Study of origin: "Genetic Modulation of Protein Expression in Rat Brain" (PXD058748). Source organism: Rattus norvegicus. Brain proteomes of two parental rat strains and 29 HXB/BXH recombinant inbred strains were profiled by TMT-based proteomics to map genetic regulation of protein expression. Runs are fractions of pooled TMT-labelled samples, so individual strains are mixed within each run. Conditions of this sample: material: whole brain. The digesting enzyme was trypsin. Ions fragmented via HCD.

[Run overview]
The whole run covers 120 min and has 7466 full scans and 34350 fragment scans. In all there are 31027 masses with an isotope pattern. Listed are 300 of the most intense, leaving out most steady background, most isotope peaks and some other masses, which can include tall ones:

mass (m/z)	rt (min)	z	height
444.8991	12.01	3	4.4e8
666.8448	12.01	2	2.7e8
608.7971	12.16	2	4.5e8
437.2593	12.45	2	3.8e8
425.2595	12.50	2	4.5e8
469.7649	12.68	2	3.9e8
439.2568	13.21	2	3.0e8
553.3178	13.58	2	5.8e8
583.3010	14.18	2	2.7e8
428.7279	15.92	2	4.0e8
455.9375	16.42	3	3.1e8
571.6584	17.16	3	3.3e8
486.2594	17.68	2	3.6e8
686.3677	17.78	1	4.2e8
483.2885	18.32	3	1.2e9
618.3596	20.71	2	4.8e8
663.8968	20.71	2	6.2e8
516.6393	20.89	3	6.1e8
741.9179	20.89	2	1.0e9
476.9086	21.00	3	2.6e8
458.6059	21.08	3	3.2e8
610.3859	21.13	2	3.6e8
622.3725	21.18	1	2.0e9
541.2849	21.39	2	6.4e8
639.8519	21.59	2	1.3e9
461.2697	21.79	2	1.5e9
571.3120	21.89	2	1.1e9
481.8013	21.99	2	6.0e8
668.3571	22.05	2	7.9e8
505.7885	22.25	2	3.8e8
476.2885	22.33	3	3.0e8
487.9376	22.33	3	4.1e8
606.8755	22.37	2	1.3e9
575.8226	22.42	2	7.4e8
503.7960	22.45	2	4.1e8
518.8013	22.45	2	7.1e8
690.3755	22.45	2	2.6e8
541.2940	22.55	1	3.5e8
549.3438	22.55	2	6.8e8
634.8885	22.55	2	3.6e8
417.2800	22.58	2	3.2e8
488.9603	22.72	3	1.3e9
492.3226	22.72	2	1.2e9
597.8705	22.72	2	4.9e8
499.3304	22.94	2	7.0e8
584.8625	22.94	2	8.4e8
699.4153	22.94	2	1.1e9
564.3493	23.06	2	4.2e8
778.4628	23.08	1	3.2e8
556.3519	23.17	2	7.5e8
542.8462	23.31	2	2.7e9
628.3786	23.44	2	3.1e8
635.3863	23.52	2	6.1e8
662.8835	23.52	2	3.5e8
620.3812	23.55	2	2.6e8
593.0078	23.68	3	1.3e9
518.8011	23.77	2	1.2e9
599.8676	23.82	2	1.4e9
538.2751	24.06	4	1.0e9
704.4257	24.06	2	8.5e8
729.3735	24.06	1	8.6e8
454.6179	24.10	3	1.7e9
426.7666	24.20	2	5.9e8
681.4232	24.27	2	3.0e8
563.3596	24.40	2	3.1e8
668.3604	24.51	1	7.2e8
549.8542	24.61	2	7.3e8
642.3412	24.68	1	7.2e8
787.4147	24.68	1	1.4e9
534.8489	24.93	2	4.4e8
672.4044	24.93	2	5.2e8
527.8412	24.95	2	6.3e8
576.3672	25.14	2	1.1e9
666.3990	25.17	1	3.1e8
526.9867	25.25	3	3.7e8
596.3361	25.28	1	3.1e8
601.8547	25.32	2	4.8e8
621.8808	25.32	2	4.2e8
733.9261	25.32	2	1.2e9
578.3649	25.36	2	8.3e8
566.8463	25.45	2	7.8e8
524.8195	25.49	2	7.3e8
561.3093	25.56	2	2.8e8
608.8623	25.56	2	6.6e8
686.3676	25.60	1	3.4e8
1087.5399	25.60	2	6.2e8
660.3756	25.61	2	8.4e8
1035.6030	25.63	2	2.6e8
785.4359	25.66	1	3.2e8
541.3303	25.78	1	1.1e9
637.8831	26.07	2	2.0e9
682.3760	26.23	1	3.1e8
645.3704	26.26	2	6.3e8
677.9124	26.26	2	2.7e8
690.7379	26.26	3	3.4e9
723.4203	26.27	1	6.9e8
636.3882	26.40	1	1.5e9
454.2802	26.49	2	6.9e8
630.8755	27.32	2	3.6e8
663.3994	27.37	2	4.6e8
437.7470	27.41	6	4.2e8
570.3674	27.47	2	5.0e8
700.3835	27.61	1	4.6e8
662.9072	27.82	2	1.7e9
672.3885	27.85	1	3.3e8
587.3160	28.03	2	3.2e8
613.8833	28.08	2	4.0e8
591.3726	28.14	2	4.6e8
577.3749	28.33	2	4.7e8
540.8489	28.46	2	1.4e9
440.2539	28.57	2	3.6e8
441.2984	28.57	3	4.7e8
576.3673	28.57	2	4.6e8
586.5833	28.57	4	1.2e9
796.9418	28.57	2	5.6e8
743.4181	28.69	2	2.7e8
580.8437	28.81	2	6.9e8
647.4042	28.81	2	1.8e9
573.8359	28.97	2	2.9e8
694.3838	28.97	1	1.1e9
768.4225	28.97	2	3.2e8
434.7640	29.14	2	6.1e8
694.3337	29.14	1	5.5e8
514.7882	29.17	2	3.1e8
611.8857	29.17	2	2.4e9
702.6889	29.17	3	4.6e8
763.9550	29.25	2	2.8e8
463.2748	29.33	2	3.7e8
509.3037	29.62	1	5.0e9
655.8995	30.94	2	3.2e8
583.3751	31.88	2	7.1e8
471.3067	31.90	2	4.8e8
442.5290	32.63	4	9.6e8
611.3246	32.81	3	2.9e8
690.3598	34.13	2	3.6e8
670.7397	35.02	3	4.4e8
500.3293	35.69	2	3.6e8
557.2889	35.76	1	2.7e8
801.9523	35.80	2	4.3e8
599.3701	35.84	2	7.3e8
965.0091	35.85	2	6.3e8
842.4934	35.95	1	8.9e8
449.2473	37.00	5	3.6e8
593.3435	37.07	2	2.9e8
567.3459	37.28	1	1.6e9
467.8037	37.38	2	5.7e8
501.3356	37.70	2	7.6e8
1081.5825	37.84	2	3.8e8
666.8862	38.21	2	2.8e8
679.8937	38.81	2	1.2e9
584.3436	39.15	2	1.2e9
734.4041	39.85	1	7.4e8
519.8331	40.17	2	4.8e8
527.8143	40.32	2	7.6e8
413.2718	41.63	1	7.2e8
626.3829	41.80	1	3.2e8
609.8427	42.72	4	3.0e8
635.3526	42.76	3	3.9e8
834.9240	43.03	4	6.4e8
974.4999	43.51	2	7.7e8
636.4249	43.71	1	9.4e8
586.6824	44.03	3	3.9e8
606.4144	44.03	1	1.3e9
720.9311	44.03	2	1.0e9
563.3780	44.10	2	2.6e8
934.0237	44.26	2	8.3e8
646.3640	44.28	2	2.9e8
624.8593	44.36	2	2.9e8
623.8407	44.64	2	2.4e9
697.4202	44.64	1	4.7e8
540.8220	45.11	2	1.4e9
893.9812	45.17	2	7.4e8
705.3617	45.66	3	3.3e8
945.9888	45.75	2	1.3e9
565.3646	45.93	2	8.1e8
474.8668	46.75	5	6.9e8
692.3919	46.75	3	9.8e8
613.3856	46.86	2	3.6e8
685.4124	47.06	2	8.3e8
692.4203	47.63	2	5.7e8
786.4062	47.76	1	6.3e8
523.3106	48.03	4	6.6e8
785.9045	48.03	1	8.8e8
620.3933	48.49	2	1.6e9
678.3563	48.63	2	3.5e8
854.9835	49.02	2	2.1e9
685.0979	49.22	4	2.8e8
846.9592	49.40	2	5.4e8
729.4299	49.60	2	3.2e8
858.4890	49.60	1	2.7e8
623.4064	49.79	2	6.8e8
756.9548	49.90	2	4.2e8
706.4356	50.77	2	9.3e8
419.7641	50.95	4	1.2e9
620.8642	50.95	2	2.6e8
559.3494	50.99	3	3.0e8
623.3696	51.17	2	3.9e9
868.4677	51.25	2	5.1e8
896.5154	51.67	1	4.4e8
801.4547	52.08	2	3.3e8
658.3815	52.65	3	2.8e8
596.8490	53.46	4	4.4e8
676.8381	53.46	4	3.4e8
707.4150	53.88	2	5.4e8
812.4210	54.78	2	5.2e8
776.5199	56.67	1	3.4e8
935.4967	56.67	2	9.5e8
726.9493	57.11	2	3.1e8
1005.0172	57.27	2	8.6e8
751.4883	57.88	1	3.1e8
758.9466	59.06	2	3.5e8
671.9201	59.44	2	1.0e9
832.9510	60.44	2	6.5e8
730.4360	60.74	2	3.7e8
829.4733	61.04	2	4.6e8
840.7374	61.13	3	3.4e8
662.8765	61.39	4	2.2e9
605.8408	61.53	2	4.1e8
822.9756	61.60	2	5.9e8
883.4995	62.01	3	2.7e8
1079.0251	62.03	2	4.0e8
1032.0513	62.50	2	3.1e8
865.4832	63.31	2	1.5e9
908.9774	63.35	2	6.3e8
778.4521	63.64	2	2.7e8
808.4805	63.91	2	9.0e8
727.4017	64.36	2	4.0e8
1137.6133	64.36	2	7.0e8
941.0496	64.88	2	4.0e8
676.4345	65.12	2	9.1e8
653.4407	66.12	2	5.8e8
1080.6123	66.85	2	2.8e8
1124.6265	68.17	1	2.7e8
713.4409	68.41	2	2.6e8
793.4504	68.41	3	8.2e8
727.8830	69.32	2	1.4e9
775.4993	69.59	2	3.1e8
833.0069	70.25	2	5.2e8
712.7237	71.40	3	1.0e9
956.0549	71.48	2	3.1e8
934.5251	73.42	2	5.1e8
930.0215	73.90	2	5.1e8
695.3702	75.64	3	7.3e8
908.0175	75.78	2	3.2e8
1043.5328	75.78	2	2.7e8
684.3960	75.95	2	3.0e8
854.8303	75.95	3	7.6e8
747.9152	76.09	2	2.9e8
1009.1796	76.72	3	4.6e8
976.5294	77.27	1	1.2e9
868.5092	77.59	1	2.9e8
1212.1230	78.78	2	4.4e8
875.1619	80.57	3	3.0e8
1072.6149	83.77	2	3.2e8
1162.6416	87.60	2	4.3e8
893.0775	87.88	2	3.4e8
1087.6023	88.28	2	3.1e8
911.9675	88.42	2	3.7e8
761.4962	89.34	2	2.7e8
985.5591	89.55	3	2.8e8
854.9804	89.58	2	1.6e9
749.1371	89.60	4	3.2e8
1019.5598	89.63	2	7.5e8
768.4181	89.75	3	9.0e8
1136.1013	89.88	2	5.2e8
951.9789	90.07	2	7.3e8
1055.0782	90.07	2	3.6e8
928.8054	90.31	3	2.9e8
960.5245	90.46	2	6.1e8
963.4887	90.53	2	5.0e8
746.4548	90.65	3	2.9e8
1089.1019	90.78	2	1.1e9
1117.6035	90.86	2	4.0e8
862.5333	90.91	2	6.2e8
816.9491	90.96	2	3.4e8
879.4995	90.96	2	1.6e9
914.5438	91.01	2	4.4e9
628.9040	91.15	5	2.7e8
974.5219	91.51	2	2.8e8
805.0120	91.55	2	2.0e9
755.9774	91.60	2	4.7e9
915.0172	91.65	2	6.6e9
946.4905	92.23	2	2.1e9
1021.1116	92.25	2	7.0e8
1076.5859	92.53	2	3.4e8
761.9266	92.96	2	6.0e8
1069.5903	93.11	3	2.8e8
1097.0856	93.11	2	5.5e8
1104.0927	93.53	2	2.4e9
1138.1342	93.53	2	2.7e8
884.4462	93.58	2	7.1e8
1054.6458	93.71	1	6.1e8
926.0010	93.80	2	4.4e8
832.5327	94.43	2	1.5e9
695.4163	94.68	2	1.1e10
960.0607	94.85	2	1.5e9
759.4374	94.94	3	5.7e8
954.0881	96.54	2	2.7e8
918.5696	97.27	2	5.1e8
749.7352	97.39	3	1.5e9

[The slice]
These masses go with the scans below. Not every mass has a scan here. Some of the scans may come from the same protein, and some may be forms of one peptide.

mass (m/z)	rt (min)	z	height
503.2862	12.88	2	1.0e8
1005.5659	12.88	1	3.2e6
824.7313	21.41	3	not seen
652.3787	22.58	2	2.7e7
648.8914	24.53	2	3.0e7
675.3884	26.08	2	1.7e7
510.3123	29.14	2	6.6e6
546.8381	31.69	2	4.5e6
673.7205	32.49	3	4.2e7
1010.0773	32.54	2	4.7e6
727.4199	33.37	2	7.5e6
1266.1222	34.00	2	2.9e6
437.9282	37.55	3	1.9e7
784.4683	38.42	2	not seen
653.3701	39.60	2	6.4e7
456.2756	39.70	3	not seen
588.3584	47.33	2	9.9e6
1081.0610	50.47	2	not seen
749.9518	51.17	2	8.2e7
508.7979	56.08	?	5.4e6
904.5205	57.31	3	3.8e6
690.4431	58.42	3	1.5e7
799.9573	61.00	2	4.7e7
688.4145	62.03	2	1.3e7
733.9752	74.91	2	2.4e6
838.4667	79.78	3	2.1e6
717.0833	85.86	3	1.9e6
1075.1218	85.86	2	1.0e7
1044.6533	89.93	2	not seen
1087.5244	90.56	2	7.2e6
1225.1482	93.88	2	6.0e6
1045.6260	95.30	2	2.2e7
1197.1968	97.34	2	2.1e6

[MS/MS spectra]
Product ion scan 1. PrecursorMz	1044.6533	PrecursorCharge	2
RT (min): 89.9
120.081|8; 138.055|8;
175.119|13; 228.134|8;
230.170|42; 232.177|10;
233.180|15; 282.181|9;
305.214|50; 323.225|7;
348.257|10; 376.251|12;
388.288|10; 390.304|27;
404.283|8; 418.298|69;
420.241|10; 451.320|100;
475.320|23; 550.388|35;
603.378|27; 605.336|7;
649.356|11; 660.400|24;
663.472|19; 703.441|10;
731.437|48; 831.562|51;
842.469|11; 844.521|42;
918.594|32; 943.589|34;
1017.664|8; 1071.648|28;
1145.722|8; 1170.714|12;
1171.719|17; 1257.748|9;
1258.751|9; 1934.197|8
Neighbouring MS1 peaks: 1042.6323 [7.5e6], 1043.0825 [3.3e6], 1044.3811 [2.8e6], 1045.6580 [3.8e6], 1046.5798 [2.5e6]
Suggested sequence: [TMTpro]-LGQGALVQVSPALVK[TMTpro] (secure)
Annotation: 451.32: y1, 418.30: b1, 831.56: y5, 305.21: intact tag, 731.44: b5, 844.52: b6, 550.39: y2, 943.59: b7, 918.59: y6, 1071.65: b8, 603.38: b3, 390.30: a1, 660.40: b4, 475.32: b2, 663.47: y3, 1171.72: b9 isotope, 1170.71: b9, 703.44: a5, 282.18: int. PAL, 1258.75: b10 isotope, 1257.75: b10, 1017.66: y7, 228.13: int. VQ, 1145.72: y8

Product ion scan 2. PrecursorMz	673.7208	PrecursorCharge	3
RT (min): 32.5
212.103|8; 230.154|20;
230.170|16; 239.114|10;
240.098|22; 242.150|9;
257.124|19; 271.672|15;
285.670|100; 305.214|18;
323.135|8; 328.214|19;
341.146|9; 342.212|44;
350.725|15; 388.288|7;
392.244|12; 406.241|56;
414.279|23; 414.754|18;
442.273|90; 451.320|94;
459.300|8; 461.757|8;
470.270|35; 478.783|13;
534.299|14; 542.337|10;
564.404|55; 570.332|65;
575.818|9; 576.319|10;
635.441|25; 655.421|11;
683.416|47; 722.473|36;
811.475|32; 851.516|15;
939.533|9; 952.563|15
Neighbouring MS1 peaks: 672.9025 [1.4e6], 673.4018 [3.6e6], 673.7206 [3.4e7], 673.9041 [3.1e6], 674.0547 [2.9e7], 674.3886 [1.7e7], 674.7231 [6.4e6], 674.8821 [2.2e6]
Suggested sequence: [TMTpro]-HQLQQQTESALK[TMTpro] (secure)
Annotation: 285.67: b2(2+), 451.32: y1, 442.27: b1, 570.33: b2, 406.24: b4(2+), 564.40: y2, 683.42: b3, 342.21: b3(2+), 722.47: y4, 470.27: b5(2+), 811.48: b4, 635.44: y3, 414.28: a1, 257.12: int. QQ, 305.21: intact tag, 851.52: y5, 952.56: y6, 534.30: b6(2+), 655.42: a3, 542.34: a2, 576.32: b7-18(2+) isotope, 575.82: b7-18(2+), 939.53: b5, 242.15: int. QL, 461.76: b5-17(2+)

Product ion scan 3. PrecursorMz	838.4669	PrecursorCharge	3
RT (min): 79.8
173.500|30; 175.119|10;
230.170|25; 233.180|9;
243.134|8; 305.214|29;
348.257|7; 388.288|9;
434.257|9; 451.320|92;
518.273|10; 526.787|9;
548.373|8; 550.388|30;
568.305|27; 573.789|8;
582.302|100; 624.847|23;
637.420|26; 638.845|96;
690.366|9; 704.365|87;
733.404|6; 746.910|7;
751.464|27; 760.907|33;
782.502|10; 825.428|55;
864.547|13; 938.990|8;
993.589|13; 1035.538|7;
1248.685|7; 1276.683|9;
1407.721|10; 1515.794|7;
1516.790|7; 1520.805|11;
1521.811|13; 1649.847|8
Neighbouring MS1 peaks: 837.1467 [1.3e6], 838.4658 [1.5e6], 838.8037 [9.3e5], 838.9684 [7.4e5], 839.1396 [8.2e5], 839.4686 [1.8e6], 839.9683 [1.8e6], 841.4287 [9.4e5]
Suggested sequence: [TMTpro]-ERETSQQLMIELNSVK[TMTpro] (secure)
Annotation: 582.30: b7(2+), 638.85: b8(2+), 451.32: y1, 704.37: b9(2+), 825.43: b11(2+), 760.91: b10(2+), 550.39: y2, 305.21: intact tag, 751.46: y4, 637.42: y3, 993.59: y6, 1521.81: b10 isotope, 864.55: y5, 1520.81: b10, 1407.72: b9, 518.27: b6(2+), 1276.68: b8, 434.26: b1, 938.99: b13(2+), 1649.85: b11, 243.13: int. IE, 573.79: b7-17(2+), 1035.54: b6, 1248.69: a8

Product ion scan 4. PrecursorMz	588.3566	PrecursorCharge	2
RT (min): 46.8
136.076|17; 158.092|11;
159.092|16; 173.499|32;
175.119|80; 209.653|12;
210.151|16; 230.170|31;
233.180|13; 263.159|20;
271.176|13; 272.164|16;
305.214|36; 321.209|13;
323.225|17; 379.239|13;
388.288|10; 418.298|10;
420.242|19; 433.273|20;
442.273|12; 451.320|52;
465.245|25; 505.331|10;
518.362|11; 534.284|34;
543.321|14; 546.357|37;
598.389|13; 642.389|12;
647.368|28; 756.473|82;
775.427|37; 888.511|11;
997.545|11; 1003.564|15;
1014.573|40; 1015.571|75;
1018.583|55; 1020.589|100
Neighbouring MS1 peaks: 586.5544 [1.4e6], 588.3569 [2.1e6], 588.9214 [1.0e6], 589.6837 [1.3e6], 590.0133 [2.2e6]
Suggested sequence: [TMTpro]-DNLQILR (secure)
Annotation: 756.47: y6, 175.12: y1, 775.43: b4, 305.21: intact tag, 534.28: b2, 647.37: b3, 420.24: b1, 271.18: y2-17, 888.51: b5, 158.09: y1-17

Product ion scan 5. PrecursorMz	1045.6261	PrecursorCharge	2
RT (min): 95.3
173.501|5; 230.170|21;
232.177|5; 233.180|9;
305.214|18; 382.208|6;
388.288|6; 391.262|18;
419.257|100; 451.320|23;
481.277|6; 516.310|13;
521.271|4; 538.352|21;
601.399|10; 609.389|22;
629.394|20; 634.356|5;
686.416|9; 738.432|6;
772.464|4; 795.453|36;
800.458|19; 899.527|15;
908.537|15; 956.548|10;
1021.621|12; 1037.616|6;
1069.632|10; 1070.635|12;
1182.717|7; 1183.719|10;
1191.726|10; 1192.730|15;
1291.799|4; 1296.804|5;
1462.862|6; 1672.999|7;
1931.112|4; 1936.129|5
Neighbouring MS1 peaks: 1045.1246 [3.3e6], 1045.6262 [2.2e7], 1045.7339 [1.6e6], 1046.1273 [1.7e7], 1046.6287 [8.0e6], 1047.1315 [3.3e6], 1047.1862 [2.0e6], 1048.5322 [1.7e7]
Suggested sequence: [TMTpro]-NPLGNVGLLIGEASK[TMTpro] (secure)
Annotation: 419.26: b1, 795.45: y5, 451.32: y1, 609.39: y3, 538.35: y2, 629.39: b3, 800.46: b5, 305.21: intact tag, 391.26: a1, 908.54: y6, 1192.73: y9 isotope, 899.53: b6, 516.31: b2, 1021.62: y7, 1070.64: b8 isotope, 956.55: b7, 1069.63: b8, 1191.73: y9, 601.40: a3, 686.42: b4, 1182.72: b9, 382.21: int. PLGN, 481.28: int. PLGNV, 738.43: y4, 772.46: a5

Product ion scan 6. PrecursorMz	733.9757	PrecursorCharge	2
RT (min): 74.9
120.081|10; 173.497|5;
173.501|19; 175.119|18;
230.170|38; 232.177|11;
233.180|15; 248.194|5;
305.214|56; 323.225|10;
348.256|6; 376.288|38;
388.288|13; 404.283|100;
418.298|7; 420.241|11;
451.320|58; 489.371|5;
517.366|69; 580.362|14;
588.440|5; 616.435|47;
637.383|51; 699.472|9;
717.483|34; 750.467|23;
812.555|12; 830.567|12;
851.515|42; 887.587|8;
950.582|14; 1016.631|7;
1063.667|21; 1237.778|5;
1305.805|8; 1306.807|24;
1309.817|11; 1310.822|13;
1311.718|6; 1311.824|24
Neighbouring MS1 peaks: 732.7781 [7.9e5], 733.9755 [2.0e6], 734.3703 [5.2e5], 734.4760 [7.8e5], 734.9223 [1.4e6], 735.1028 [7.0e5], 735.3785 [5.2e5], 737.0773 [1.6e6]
Suggested sequence: [TMTpro]-VLLSLGEK[TMTpro] (secure)
Annotation: 404.28: b1, 517.37: b2, 451.32: y1, 305.21: intact tag, 637.38: y3, 376.29: a1, 717.48: b4, 750.47: y4, 1063.67: y7, 950.58: y6, 580.36: y2, 812.56: b5-18, 830.57: b5, 699.47: b4-18, 887.59: b6, 1016.63: b7, 489.37: a2

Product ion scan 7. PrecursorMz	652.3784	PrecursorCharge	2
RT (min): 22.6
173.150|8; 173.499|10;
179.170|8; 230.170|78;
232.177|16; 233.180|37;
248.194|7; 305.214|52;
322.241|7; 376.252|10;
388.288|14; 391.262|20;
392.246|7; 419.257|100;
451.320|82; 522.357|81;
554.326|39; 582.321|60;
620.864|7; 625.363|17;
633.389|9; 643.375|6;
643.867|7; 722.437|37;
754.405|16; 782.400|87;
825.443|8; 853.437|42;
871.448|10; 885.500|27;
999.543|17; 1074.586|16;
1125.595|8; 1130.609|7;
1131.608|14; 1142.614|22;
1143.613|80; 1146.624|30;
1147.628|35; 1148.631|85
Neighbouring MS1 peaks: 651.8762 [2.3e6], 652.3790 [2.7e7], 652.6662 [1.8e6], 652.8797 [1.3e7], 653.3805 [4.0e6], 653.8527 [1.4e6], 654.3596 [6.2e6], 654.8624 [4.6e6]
Suggested sequence: no reliable match

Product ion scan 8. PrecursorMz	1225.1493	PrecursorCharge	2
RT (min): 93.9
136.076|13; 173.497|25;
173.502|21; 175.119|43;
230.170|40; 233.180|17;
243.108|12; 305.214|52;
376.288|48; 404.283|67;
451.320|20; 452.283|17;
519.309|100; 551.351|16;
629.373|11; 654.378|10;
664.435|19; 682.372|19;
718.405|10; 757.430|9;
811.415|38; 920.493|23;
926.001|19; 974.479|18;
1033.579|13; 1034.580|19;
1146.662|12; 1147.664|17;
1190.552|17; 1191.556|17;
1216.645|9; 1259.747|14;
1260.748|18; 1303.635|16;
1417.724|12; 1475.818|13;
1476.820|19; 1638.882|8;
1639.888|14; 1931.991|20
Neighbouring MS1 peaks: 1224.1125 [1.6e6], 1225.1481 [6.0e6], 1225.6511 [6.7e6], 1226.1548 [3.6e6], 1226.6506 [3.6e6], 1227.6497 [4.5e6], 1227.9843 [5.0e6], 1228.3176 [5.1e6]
Suggested sequence: [TMTpro]-VDYEYSELLLYQNQVLR (secure)
Annotation: 519.31: b2, 404.28: b1, 305.21: intact tag, 376.29: a1, 175.12: y1, 811.42: b4, 920.49: y7, 682.37: b3, 1476.82: y12 isotope, 1260.75: y10 isotope, 974.48: b5, 1191.56: b7 isotope, 1190.55: b7, 1147.66: y9 isotope, 1303.64: b8, 1259.75: y10, 1639.89: y13 isotope, 1033.58: y8, 1475.82: y12, 136.08: imm(Y), 1146.66: y9, 243.11: int. QN, 629.37: y5, 654.38: a3, 1216.65: prec-17(2+), 757.43: y6, 1638.88: y13

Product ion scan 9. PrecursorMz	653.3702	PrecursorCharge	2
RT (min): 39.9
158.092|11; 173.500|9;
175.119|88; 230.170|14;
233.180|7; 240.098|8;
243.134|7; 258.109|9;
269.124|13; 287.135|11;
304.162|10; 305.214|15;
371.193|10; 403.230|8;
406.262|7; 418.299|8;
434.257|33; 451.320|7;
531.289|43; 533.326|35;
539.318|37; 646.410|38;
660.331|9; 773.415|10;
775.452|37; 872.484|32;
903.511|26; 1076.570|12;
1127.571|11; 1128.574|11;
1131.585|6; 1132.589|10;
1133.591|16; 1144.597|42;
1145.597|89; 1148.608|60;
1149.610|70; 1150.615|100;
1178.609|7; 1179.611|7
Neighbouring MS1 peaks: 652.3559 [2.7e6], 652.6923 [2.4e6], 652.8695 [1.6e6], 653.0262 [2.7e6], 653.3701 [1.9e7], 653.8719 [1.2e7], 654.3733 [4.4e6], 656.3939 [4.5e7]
Suggested sequence: [TMTpro]-EVLEQVER (secure)
Annotation: 175.12: y1, 531.29: y4, 646.41: b3, 775.45: b4, 533.33: b2, 434.26: b1, 872.48: y7, 903.51: b5, 305.21: intact tag, 287.14: y2-17, 158.09: y1-17, 304.16: y2, 773.42: y6, 371.19: int. LEQ, 258.11: int. EQ, 660.33: y5, 240.10: int. EQ-18, 403.23: y3, 406.26: a1, 243.13: int. LE

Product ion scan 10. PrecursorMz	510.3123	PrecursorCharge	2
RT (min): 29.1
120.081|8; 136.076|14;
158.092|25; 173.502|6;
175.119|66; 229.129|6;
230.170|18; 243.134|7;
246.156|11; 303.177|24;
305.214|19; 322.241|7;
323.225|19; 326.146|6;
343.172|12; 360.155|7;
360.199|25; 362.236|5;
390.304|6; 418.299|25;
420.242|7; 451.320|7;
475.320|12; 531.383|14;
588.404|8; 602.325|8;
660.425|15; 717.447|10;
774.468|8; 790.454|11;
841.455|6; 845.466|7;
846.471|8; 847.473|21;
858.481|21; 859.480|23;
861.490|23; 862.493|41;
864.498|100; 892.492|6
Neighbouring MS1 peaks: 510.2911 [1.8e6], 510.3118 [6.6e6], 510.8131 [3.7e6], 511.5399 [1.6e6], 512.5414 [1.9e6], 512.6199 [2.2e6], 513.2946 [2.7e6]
Suggested sequence: [TMTpro]-GLLEAGR (outside chance); else [TMTpro]-GLLEGAR (outside chance)
Annotation, taking the likeliest candidate: 175.12: y1, 158.09: y1-17, 303.18: y3, 305.21: intact tag, 475.32: b2, 717.45: b4, 588.40: b3, 362.24: b1

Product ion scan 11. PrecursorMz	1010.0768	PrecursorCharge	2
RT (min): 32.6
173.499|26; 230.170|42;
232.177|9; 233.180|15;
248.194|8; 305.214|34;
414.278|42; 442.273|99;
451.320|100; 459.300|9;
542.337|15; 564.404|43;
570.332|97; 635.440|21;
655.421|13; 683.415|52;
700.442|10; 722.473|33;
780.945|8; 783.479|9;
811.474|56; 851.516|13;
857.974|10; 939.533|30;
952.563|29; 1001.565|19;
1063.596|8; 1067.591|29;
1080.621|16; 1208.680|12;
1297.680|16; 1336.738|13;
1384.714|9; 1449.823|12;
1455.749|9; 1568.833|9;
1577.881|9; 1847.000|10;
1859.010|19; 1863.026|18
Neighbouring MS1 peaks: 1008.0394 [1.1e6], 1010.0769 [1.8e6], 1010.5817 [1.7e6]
The same neutral mass as scan 2, in a different charge state and at about the same time. Shared peaks include that scan's b4, b5, y1, y2, y3, y4, y5 and y6.
Suggested sequence: [TMTpro]-HQLQQQTESALK[TMTpro] (secure)
Annotation: 451.32: y1, 442.27: b1, 570.33: b2, 811.47: b4, 683.42: b3, 564.40: y2, 414.28: a1, 305.21: intact tag, 722.47: y4, 939.53: b5, 1067.59: b6, 952.56: y6, 635.44: y3, 1001.57: prec-17(2+), 1297.68: b8, 1080.62: y7, 542.34: a2, 1336.74: y9, 851.52: y5, 655.42: a3, 1449.82: y10, 1208.68: y8, 783.48: a4, 1568.83: b11, 1384.71: b9, 1577.88: y11, 1455.75: b10, 1063.60: y7-17

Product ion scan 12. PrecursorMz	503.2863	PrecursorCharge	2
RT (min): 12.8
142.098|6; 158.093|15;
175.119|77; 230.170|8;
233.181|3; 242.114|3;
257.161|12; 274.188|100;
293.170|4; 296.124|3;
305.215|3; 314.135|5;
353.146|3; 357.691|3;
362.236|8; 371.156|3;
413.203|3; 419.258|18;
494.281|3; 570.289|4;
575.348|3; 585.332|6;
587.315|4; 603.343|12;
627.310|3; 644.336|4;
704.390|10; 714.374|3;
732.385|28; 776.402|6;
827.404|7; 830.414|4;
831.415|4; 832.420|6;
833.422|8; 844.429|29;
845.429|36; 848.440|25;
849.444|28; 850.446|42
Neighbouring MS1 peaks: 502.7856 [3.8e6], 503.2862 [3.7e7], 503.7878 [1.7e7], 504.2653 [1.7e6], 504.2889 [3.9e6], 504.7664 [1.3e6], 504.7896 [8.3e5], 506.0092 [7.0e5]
Suggested sequence: [TMTpro]-GGPSEVR (secure)
Annotation: 274.19: y2, 175.12: y1, 732.39: b5, 419.26: b2, 158.09: y1-17, 257.16: y2-17, 603.34: b4, 704.39: a5, 362.24: b1, 585.33: b4-18, 314.14: int. PSE, 587.32: y5, 570.29: y5-17, 644.34: y6, 627.31: y6-17, 575.35: a4, 305.22: intact tag, 714.37: b5-18, 371.16: int. GPSE, 413.20: int. PSEV, 242.11: int. GPS, 494.28: prec-18(2+), 296.12: int. PSE-18

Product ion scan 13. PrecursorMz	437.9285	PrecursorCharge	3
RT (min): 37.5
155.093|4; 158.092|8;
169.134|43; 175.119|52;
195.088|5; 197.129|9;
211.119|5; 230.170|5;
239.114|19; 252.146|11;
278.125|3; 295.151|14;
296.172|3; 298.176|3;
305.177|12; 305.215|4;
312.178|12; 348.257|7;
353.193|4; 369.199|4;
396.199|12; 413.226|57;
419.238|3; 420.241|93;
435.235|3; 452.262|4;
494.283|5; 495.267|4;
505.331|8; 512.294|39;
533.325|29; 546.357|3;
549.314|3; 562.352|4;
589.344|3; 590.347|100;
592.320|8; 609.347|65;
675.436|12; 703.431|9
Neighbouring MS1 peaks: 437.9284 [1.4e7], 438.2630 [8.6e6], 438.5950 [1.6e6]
Suggested sequence: [TMTpro]-DIGLPVTHR (secure)
Annotation: 590.35: b3, 420.24: b1, 609.35: y5, 413.23: y3, 175.12: y1, 169.13: int. PV-28, 512.29: y4, 533.33: b2, 239.11: int. TH, 295.15: y2-17, 675.44: a4, 396.20: y3-17, 305.18: y5(2+), 312.18: y2, 197.13: int. PV, 703.43: b4, 592.32: y5-17, 158.09: y1-17, 505.33: a2, 494.28: y4-18, 211.12: int. TH-28, 305.22: intact tag, 495.27: y4-17, 562.35: a3, 435.24: int. PVTH, 296.17: y5-18(2+), 298.18: int. PVT

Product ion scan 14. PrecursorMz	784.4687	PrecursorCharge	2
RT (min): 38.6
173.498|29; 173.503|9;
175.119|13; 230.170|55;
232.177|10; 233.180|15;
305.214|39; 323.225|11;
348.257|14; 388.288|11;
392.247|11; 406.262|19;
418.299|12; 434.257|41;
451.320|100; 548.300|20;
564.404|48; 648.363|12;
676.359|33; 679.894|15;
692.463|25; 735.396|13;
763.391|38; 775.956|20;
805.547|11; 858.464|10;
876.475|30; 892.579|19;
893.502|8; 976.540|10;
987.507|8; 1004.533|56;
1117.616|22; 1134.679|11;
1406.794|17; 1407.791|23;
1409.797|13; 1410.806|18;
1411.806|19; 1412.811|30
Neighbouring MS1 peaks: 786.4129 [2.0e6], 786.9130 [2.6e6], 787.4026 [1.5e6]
Suggested sequence: [TMTpro]-ENQSLQIK[TMTpro] (secure)
Annotation: 451.32: y1, 1004.53: b6, 564.40: y2, 434.26: b1, 305.21: intact tag, 763.39: b4, 676.36: b3, 876.48: b5, 692.46: y3, 1117.62: b7, 775.96: prec-17(2+), 548.30: b2, 892.58: y5, 406.26: a1, 735.40: a4, 648.36: a3, 805.55: y4, 1134.68: y7, 976.54: a6, 858.46: b5-18, 987.51: b6-17

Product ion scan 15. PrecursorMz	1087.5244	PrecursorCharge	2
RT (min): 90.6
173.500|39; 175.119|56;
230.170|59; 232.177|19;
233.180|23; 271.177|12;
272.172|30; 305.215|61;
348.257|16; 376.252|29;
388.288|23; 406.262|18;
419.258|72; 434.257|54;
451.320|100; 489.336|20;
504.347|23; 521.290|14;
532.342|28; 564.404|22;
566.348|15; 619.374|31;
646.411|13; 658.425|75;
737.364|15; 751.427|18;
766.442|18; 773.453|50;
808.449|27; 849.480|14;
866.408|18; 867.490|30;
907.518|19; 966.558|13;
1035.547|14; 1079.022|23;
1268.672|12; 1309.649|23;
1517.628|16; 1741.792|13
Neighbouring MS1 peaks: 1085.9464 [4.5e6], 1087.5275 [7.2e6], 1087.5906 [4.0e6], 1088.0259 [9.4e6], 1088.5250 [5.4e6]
Suggested sequence: [TMTpro]-ESSEESGEFDDLVSALR (secure)
Annotation: 658.43: y6, 305.22: intact tag, 175.12: y1, 434.26: b1, 773.45: y7, 1079.02: prec-17(2+), 866.41: b5, 406.26: a1, 737.36: b4, 521.29: b2, 1035.55: y9, 271.18: y2-17
Apparently also in the isolation window: [TMTpro]-NISFTVWDVGGQDK[TMTpro] (2+, m/z 1087.59): 451.32: y1, 532.34: b2, 566.35: y2, 619.37: b3, 751.43: y4, 766.44: b4, 808.45: y5, 867.49: b5, 907.52: y6, 966.56: b6

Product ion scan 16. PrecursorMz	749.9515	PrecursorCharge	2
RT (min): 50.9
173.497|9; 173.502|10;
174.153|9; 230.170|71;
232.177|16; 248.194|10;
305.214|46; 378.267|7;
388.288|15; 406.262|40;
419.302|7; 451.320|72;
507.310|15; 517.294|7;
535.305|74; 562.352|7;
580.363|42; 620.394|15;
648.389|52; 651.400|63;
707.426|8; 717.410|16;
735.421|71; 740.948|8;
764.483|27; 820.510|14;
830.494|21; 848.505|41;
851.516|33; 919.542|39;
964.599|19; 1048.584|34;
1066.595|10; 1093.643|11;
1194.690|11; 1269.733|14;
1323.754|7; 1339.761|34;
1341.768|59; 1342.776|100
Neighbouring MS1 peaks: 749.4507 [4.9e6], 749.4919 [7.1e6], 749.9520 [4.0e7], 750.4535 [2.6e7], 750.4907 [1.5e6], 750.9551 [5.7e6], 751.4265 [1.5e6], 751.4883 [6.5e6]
Suggested sequence: [TMTpro]-TELSLAEK[TMTpro] (secure)
Annotation: 535.31: b2, 451.32: y1, 735.42: b4, 651.40: y3, 648.39: b3, 305.21: intact tag, 580.36: y2, 848.51: b5, 406.26: b1, 919.54: b6, 1048.58: b7, 851.52: y5, 764.48: y4, 830.49: b5-18, 964.60: y6, 717.41: b4-18, 620.39: a3, 507.31: a2, 820.51: a5, 1093.64: y7, 740.95: prec-18(2+), 707.43: a4, 517.29: b2-18, 378.27: a1, 562.35: y2-18

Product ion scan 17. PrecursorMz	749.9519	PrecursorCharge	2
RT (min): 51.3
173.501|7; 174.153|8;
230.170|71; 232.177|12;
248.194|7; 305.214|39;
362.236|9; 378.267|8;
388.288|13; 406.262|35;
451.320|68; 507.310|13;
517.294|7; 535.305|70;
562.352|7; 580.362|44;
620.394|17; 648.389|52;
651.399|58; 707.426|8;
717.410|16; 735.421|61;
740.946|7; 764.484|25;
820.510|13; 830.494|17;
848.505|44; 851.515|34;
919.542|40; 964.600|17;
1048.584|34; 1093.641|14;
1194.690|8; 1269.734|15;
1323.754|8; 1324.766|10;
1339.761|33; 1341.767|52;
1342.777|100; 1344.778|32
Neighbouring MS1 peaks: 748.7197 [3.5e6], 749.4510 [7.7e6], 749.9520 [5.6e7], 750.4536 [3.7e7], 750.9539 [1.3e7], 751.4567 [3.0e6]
Same precursor as scan 16 and at about the same time. Recurring here: that scan's b7, y1, y2, y3, y4, y5, y6 and y7.
Suggested sequence: [TMTpro]-TELSLAEK[TMTpro] (secure)
Annotation: 535.31: b2, 451.32: y1, 735.42: b4, 651.40: y3, 648.39: b3, 848.51: b5, 580.36: y2, 919.54: b6, 305.21: intact tag, 406.26: b1, 851.52: y5, 1048.58: b7, 764.48: y4, 830.49: b5-18, 964.60: y6, 620.39: a3, 717.41: b4-18, 1093.64: y7, 820.51: a5, 507.31: a2, 707.43: a4, 378.27: a1, 740.95: prec-18(2+), 562.35: y2-18, 517.29: b2-18

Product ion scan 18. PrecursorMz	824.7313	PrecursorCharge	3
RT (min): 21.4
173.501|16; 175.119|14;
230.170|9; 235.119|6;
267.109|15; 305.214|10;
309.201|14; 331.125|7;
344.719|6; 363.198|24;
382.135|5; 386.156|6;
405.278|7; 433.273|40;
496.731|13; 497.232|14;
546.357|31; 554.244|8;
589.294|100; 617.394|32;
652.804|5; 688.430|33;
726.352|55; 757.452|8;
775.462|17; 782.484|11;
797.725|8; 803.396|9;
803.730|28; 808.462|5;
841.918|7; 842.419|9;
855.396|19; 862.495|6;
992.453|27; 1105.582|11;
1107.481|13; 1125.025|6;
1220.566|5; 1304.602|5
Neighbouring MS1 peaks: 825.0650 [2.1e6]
Suggested sequence: [TMTpro]-QLAASSQDM[Oxidation]IDHEHPESTR (secure)
Annotation: 589.29: y5, 726.35: y6, 433.27: b1, 688.43: b4, 617.39: b3, 546.36: b2, 992.45: y8, 363.20: y3, 855.40: y7, 775.46: b5, 267.11: int. HE, 175.12: y1, 497.23: y8(2+) isotope, 496.73: y8(2+), 1107.48: y9, 1105.58: b8, 305.21: intact tag, 803.40: prec-64(3+), 554.24: y9(2+), 757.45: b5-18, 331.13: int. SQD, 405.28: a1, 862.50: b6, 235.12: int. HP, 382.14: int. DHE, 1220.57: y10

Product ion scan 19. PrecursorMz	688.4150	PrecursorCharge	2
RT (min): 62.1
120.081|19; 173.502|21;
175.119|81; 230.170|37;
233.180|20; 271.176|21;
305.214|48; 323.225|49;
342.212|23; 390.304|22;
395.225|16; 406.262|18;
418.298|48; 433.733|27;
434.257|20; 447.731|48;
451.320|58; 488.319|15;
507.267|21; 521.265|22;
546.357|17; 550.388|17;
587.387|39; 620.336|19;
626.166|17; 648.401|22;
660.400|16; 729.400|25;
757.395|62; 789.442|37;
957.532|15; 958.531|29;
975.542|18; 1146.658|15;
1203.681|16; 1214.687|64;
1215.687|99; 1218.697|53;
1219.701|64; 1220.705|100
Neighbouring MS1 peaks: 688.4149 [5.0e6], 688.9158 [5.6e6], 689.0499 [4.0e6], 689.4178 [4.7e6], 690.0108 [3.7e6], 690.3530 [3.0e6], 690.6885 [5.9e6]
Suggested sequence: [TMTpro]-IQNEVSILR (secure)
Annotation: 175.12: y1, 418.30: b1, 305.21: intact tag, 587.39: y5, 789.44: b4, 958.53: y8, 390.30: a1, 271.18: y2-17, 975.54: b6, 546.36: b2, 660.40: b3, 957.53: b6-18, 488.32: y4

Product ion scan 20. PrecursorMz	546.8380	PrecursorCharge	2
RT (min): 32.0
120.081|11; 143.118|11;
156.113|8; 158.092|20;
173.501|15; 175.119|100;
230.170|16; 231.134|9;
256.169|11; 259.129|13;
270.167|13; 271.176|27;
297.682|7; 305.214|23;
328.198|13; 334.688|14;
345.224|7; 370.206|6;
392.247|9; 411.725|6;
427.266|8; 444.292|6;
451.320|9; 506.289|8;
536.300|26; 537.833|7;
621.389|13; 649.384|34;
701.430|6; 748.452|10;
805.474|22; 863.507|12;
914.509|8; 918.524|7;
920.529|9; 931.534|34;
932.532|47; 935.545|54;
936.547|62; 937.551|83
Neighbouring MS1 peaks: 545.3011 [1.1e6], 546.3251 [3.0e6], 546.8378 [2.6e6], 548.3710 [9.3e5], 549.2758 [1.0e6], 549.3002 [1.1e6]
Suggested sequence: [TMTpro]-SSGIVGIR (secure)
Annotation: 175.12: y1, 649.38: b4, 271.18: y2-17, 536.30: b3, 305.21: intact tag, 805.47: b6, 158.09: y1-17, 328.20: y3-17, 621.39: a4, 748.45: b5, 392.25: b1, 427.27: y4-17, 345.22: y3, 537.83: prec-18(2+), 701.43: y7, 444.29: y4

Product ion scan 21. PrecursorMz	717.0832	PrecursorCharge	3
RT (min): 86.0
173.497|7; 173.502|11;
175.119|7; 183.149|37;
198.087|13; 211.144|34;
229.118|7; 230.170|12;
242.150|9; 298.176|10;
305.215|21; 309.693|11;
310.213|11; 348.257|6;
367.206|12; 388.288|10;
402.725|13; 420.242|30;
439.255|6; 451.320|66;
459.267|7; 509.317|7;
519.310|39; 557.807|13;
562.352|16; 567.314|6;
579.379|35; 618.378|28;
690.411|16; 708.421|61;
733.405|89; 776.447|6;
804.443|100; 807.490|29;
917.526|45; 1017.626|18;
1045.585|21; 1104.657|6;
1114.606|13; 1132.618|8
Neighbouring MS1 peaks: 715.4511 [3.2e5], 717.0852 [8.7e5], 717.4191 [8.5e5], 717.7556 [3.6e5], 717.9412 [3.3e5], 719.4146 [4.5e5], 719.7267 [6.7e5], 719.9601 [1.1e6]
Suggested sequence: [TMTpro]-DVVDALQSPLVEQK[TMTpro] (secure)
Annotation: 804.44: b5, 733.41: b4, 451.32: y1, 708.42: y3, 917.53: b6, 519.31: b2, 183.15: int. PL-28, 579.38: y2, 211.14: int. PL, 420.24: b1, 807.49: y4, 618.38: b3, 305.22: intact tag, 1045.59: b7, 1017.63: y6, 690.41: y3-18, 562.35: y2-17, 1114.61: b8-18, 310.21: int. PLV, 298.18: int. SPL, 242.15: int. LQ, 1132.62: b8, 509.32: y6(2+), 229.12: int. VE, 1104.66: y7, 776.45: a5, 439.26: int. PLVE, 567.31: int. PLVEQ

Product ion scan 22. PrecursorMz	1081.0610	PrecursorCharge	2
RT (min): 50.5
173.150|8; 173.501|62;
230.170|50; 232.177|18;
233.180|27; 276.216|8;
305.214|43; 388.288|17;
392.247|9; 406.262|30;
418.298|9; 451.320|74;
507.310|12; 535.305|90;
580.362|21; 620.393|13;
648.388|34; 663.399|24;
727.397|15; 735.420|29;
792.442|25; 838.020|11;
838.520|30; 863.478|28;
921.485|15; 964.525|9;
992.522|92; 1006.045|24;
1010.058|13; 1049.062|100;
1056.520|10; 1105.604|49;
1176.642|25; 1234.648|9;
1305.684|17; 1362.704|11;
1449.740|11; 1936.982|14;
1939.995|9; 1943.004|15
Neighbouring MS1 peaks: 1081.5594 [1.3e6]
Suggested sequence: [TMTpro]-TEISGAEIAEEM[Oxidation]EK[TMTpro] (secure)
Annotation: 1049.06: prec-64(2+), 992.52: b7, 535.31: b2, 451.32: y1, 1105.60: b8, 305.21: intact tag, 648.39: b3, 406.26: b1, 735.42: b4, 863.48: b6, 792.44: b5, 1176.64: b9, 663.40: y3-64, 580.36: y2, 1305.68: b10, 727.40: y3, 921.49: y5-64, 620.39: a3, 507.31: a2, 1362.70: y10-64, 1449.74: y11-64, 1056.52: y6, 1234.65: y8-64, 964.53: a7

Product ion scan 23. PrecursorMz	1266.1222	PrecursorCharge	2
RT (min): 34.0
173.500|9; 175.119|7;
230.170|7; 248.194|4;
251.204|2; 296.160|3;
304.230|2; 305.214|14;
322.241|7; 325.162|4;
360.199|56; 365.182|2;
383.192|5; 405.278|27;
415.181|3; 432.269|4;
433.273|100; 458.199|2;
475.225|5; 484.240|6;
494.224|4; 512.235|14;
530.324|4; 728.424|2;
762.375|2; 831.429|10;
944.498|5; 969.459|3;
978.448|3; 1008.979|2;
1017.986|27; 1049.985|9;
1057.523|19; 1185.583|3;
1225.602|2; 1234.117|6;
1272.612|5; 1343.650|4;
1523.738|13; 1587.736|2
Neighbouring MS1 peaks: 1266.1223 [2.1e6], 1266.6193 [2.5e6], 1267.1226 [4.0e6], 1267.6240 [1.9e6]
Suggested sequence: [TMTpro]-QPPTSEPM[Oxidation]ASQPEGSLVDGQR (secure)
Annotation: 433.27: b1, 360.20: y3, 405.28: a1, 1017.99: y20-64(2+), 1057.52: y10, 305.21: intact tag, 512.24: int. PPTSE, 1523.74: y15-64, 831.43: y8, 1049.99: y20(2+), 175.12: y1, 484.24: int. PEGSL, 1234.12: prec-64(2+), 944.50: b6, 475.23: y4, 1272.61: y12, 383.19: int. PPTS, 1343.65: y13, 530.32: b2, 1185.58: y11, 296.16: int. PPT, 415.18: int. PTSE, 1587.74: y15, 458.20: y4-17, 728.42: b4

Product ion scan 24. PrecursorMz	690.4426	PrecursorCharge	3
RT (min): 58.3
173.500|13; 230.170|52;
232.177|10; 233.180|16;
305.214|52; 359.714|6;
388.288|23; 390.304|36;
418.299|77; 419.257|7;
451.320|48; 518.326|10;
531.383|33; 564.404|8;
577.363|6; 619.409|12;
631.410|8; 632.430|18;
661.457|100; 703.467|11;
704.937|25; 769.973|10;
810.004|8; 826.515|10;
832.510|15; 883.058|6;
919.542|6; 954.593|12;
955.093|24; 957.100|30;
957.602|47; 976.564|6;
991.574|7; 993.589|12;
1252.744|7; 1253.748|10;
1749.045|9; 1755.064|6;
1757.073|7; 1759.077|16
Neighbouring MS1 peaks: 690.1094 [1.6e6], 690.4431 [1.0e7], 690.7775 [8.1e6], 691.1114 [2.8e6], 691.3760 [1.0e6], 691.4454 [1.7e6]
Suggested sequence: [TMTpro]-IITAESGK[TMTpro]PLK[TMTpro] (secure)
Annotation: 661.46: y3, 418.30: b1, 305.21: intact tag, 451.32: y1, 390.30: a1, 531.38: b2, 704.94: b8(2+), 632.43: b3, 832.51: b5, 619.41: y6(2+), 703.47: b4, 826.52: y10(2+), 769.97: y9(2+), 810.00: b10(2+), 564.40: y2, 919.54: b6, 577.36: int. SGK[TMTpro], 976.56: b7

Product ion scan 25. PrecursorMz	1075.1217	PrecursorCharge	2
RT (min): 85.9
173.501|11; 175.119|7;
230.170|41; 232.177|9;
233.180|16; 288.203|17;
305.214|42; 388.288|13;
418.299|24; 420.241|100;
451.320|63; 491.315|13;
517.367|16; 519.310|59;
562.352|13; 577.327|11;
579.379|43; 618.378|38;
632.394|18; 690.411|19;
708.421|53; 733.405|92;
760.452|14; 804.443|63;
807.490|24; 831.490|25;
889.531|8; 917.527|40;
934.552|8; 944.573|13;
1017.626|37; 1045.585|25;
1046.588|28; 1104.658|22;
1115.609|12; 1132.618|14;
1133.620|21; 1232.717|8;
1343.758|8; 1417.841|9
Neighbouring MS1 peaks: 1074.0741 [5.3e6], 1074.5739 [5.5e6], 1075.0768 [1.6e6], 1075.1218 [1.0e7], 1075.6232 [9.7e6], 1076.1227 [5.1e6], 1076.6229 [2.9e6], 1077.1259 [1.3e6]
Same neutral mass as scan 21, at another charge and at about the same time. The peaks in common include that scan's b7, b8, y1, y2, y3, y4, y6 and y7.
Suggested sequence: [TMTpro]-DVVDALQSPLVEQK[TMTpro] (secure)
Annotation: 420.24: b1, 733.41: b4, 451.32: y1, 804.44: b5, 519.31: b2, 708.42: y3, 579.38: y2, 305.21: intact tag, 917.53: b6, 618.38: b3, 1017.63: y6, 1046.59: b7 isotope, 1045.59: b7, 807.49: y4, 1104.66: y7, 690.41: y3-18, 1132.62: b8, 562.35: y2-17, 491.32: a2, 1232.72: y8, 889.53: a6

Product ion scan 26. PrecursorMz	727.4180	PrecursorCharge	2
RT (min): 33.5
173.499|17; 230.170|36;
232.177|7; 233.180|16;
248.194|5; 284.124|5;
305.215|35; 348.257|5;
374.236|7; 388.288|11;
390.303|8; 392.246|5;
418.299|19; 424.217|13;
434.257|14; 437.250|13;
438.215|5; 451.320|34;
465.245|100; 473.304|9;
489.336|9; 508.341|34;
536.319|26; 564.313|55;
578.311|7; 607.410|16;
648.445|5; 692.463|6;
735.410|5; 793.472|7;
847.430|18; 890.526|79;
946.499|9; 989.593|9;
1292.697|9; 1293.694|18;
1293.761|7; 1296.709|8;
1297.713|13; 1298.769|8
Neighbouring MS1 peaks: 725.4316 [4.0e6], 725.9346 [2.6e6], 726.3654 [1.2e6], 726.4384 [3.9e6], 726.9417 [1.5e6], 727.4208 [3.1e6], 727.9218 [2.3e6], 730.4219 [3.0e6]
Suggested sequence: [TMTpro]-C[Carbamidomethyl]VPGEVGK[TMTpro] (secure)
Annotation: 465.25: b1, 890.53: y6, 564.31: b2, 305.22: intact tag, 451.32: y1, 508.34: y2, 536.32: a2, 847.43: b5, 607.41: y3, 437.25: a1, 946.50: b6, 989.59: y7, 793.47: y5, 284.12: int. PGE

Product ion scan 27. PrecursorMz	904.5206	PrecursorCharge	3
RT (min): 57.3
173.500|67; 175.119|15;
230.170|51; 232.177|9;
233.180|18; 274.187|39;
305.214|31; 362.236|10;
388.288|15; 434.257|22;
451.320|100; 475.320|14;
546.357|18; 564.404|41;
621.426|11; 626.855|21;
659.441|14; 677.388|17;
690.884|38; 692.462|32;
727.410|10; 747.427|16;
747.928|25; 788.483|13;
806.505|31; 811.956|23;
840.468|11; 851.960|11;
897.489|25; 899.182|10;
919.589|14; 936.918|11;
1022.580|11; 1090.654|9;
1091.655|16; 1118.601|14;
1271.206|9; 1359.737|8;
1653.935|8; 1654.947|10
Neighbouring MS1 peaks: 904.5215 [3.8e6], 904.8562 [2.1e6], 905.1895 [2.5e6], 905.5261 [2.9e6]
Suggested sequence: [TMTpro]-EK[TMTpro]EEQQLQGNINQLK[TMTpro] (secure)
Annotation: 451.32: y1, 564.40: y2, 690.88: b6(2+), 692.46: y3, 806.51: y4, 305.21: intact tag, 747.93: b7(2+) isotope, 434.26: b1, 626.86: b5(2+), 747.43: b7(2+), 919.59: y5, 1090.65: y7

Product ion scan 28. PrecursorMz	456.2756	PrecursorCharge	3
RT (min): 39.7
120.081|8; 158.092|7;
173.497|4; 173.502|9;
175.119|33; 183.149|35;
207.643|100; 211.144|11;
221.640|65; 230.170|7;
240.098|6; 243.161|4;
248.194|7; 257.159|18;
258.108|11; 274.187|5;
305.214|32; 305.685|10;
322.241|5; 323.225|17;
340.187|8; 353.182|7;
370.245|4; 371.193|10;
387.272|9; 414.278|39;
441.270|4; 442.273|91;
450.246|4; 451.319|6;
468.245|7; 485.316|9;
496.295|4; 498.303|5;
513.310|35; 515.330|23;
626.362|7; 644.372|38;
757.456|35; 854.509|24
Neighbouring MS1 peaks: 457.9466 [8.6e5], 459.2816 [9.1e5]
Suggested sequence: [TMTpro]-HAPLEQLVR (secure)
Annotation: 442.27: b1, 221.64: b1(2+), 414.28: a1, 644.37: y5, 757.46: y6, 513.31: b2, 183.15: int. PL-28, 175.12: y1, 305.21: intact tag, 854.51: y7, 515.33: y4, 257.16: b2(2+), 258.11: int. EQ, 211.14: int. PL, 371.19: int. LEQ, 305.69: b3(2+), 387.27: y3, 485.32: a2, 340.19: int. PLE, 158.09: y1-17, 468.25: int. PLEQ, 626.36: y5-18, 353.18: int. LEQ-18, 240.10: int. EQ-18, 498.30: y4-17, 274.19: y2, 370.25: y3-17

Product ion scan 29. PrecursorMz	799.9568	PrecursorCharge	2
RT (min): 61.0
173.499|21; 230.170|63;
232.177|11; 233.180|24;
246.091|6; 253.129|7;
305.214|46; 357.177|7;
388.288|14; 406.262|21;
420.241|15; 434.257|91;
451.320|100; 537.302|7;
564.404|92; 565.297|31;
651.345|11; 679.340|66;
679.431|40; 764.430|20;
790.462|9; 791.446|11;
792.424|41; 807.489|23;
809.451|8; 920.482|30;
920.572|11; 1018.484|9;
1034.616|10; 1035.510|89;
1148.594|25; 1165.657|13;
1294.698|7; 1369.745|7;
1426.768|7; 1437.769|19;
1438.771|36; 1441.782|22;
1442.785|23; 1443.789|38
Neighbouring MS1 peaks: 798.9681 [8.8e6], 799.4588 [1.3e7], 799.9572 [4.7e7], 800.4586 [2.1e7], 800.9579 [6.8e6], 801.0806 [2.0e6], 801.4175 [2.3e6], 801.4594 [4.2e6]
Suggested sequence: [TMTpro]-EMNLQDIK[TMTpro] (secure)
Annotation: 451.32: y1, 564.40: y2, 434.26: b1, 1035.51: b6, 679.34: b3, 305.21: intact tag, 792.42: b4, 679.43: y3, 565.30: b2, 920.48: b5, 1148.59: b7, 807.49: y4, 406.26: a1, 764.43: a4, 1165.66: y7, 651.35: a3, 791.45: prec-17(2+), 920.57: y5, 1034.62: y6, 790.46: y4-17, 1018.48: b6-17, 537.30: a2, 357.18: int. LQD, 246.09: int. MN

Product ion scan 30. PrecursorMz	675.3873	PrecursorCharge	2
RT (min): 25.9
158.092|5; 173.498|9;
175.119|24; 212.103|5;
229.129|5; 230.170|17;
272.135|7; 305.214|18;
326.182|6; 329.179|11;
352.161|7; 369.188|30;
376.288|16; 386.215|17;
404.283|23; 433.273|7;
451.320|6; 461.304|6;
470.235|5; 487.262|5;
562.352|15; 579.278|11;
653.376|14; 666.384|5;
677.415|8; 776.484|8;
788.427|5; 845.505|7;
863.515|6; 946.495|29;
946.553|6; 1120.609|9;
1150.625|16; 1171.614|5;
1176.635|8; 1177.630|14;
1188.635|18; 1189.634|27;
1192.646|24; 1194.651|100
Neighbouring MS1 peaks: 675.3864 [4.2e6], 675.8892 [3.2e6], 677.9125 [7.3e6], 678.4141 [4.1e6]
Suggested sequence: [TMTpro]-VGTITSTPNR (secure)
Annotation: 369.19: y3-17, 946.50: y9, 175.12: y1, 404.28: b1, 305.21: intact tag, 386.22: y3, 376.29: a1, 562.35: b3, 776.48: b5, 272.14: y2-17, 845.51: b6-18, 946.55: b7-18, 461.30: b2, 863.52: b6, 666.38: prec-18(2+), 788.43: y7, 470.24: y4-17, 487.26: y4, 158.09: y1-17

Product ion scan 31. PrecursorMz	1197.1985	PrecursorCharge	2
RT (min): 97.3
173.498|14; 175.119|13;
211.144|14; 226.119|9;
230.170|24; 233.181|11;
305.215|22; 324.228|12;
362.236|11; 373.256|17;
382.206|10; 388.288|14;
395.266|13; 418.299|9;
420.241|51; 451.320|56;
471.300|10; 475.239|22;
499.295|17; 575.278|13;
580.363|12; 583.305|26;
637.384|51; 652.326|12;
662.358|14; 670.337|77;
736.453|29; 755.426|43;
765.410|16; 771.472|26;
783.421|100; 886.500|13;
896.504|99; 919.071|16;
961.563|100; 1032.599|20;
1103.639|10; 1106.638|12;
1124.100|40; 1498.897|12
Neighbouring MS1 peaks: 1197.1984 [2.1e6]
Suggested sequence: [TMTpro]-DYSLLPLLAAAPQVGEK[TMTpro] (secure)
Annotation: 783.42: b4, 961.56: y6, 896.50: b5, 670.34: b3, 451.32: y1, 420.24: b1, 637.38: y3, 755.43: a4, 736.45: y4, 583.31: b2, 305.22: intact tag, 1032.60: y7, 765.41: b4-18, 211.14: int. LP, 395.27: int. PLLA, 580.36: y2, 1106.64: b7, 652.33: b3-18, 324.23: int. LLP, 382.21: int. PQVG, 1103.64: y8, 226.12: int. PQ

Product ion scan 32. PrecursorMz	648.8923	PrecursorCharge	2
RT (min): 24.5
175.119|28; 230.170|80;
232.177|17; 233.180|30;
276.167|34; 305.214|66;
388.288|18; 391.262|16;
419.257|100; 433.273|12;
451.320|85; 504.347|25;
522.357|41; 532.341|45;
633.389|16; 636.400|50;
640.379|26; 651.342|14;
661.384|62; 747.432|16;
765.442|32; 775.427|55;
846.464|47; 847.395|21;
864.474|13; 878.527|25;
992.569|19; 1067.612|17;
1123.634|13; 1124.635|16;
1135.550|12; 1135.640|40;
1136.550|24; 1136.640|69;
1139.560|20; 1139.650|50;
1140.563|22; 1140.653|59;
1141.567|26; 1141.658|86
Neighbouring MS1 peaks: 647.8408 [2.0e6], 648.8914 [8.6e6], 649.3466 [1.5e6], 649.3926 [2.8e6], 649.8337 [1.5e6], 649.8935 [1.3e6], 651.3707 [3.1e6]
Suggested sequence: [TMTpro]-GGIEGGAK[TMTpro] (secure)
Annotation: 419.26: b2, 451.32: y1, 305.21: intact tag, 661.38: b4, 775.43: b6, 636.40: y4, 846.46: b7, 532.34: b3, 522.36: y2, 765.44: y5, 640.38: prec-17(2+), 504.35: a3, 878.53: y6, 633.39: a4, 391.26: a2, 747.43: y5-18

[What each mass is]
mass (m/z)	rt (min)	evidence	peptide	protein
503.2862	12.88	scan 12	[TMTpro]-GGPSEVR	Dclk1
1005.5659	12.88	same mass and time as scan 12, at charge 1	[TMTpro]-GGPSEVR	Dclk1
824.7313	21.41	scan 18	[TMTpro]-QLAASSQDM[Oxidation]IDHEHPESTR	Sptbn2
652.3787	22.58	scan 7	unlabelled	-
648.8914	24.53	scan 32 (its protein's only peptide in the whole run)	[TMTpro]-GGIEGGAK[TMTpro]	UPF0415 protein C7orf25 homolog (Q5M888) (rests on one peptide)
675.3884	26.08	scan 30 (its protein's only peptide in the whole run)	[TMTpro]-VGTITSTPNR	Ppm1h (rests on one peptide)
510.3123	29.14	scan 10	[TMTpro]-GLLEAGR (only a guess)	Sptbn2, if the peptide is right
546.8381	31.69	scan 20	[TMTpro]-SSGIVGIR	Slc38a3
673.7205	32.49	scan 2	[TMTpro]-HQLQQQTESALK[TMTpro]	Eea1
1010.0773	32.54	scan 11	[TMTpro]-HQLQQQTESALK[TMTpro]	Eea1
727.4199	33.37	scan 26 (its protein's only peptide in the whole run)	[TMTpro]-C[Carbamidomethyl]VPGEVGK[TMTpro]	Nid1 (rests on one peptide)
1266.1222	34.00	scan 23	[TMTpro]-QPPTSEPM[Oxidation]ASQPEGSLVDGQR	Sptbn2
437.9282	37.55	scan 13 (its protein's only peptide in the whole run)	[TMTpro]-DIGLPVTHR	Ksr1 (rests on one peptide)
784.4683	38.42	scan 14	[TMTpro]-ENQSLQIK[TMTpro]	Eea1
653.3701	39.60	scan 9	[TMTpro]-EVLEQVER	Fyn (or a close relative)
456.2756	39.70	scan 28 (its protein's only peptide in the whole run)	[TMTpro]-HAPLEQLVR	Numbl (rests on one peptide)
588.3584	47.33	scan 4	[TMTpro]-DNLQILR	Naa15
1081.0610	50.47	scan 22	[TMTpro]-TEISGAEIAEEM[Oxidation]EK[TMTpro]	Asap2
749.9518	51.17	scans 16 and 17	[TMTpro]-TELSLAEK[TMTpro]	S100a5
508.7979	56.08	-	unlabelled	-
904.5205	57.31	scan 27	[TMTpro]-EK[TMTpro]EEQQLQGNINQLK[TMTpro]	Eea1
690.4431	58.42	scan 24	[TMTpro]-IITAESGK[TMTpro]PLK[TMTpro]	Aldh5a1
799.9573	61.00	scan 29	[TMTpro]-EMNLQDIK[TMTpro]	Exoc4
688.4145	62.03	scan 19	[TMTpro]-IQNEVSILR	Dclk1
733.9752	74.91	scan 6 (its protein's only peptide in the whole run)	[TMTpro]-VLLSLGEK[TMTpro]	Mefv (rests on one peptide)
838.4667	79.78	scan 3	[TMTpro]-ERETSQQLMIELNSVK[TMTpro]	Eea1
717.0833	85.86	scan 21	[TMTpro]-DVVDALQSPLVEQK[TMTpro]	Acot1
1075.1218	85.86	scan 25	[TMTpro]-DVVDALQSPLVEQK[TMTpro]	Acot1
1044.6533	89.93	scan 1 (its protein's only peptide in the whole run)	[TMTpro]-LGQGALVQVSPALVK[TMTpro]	Exosc2 (rests on one peptide)
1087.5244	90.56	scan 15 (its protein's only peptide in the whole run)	[TMTpro]-ESSEESGEFDDLVSALR	Daam1 (rests on one peptide)
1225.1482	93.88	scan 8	[TMTpro]-VDYEYSELLLYQNQVLR	Naa15
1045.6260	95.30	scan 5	[TMTpro]-NPLGNVGLLIGEASK[TMTpro]	Acadvl
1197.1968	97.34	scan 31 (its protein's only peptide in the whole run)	[TMTpro]-DYSLLPLLAAAPQVGEK[TMTpro]	Coil (rests on one peptide)

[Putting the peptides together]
- Scans 2, 3, 11, 14 and 27: 4 peptides of Early endosome antigen 1 (Eea1, A0A8I6AIN6). These scans cover residues 1046-1057, 1069-1084, 1098-1112 and 1480-1487 of its 1558 residues.
- Scans 4 and 8: 2 peptides of N(alpha)-acetyltransferase 15, NatA auxiliary subunit (Naa15, D3ZD89). These scans cover residues 112-118 and 185-201 of its 865 residues.
- Scans 12 and 19: 2 peptides of Serine/threonine-protein kinase DCLK1 (Dclk1, A0A8I5ZWQ8). These scans cover residues 171-177 and 449-457 of its 756 residues.
- Scans 18 and 23: 2 peptides of Spectrin beta chain, non-erythrocytic 2 (Sptbn2, Q9QWN8). These scans cover residues 1646-1664 and 2097-2117 of its 2388 residues. Scan 10 may belong here too.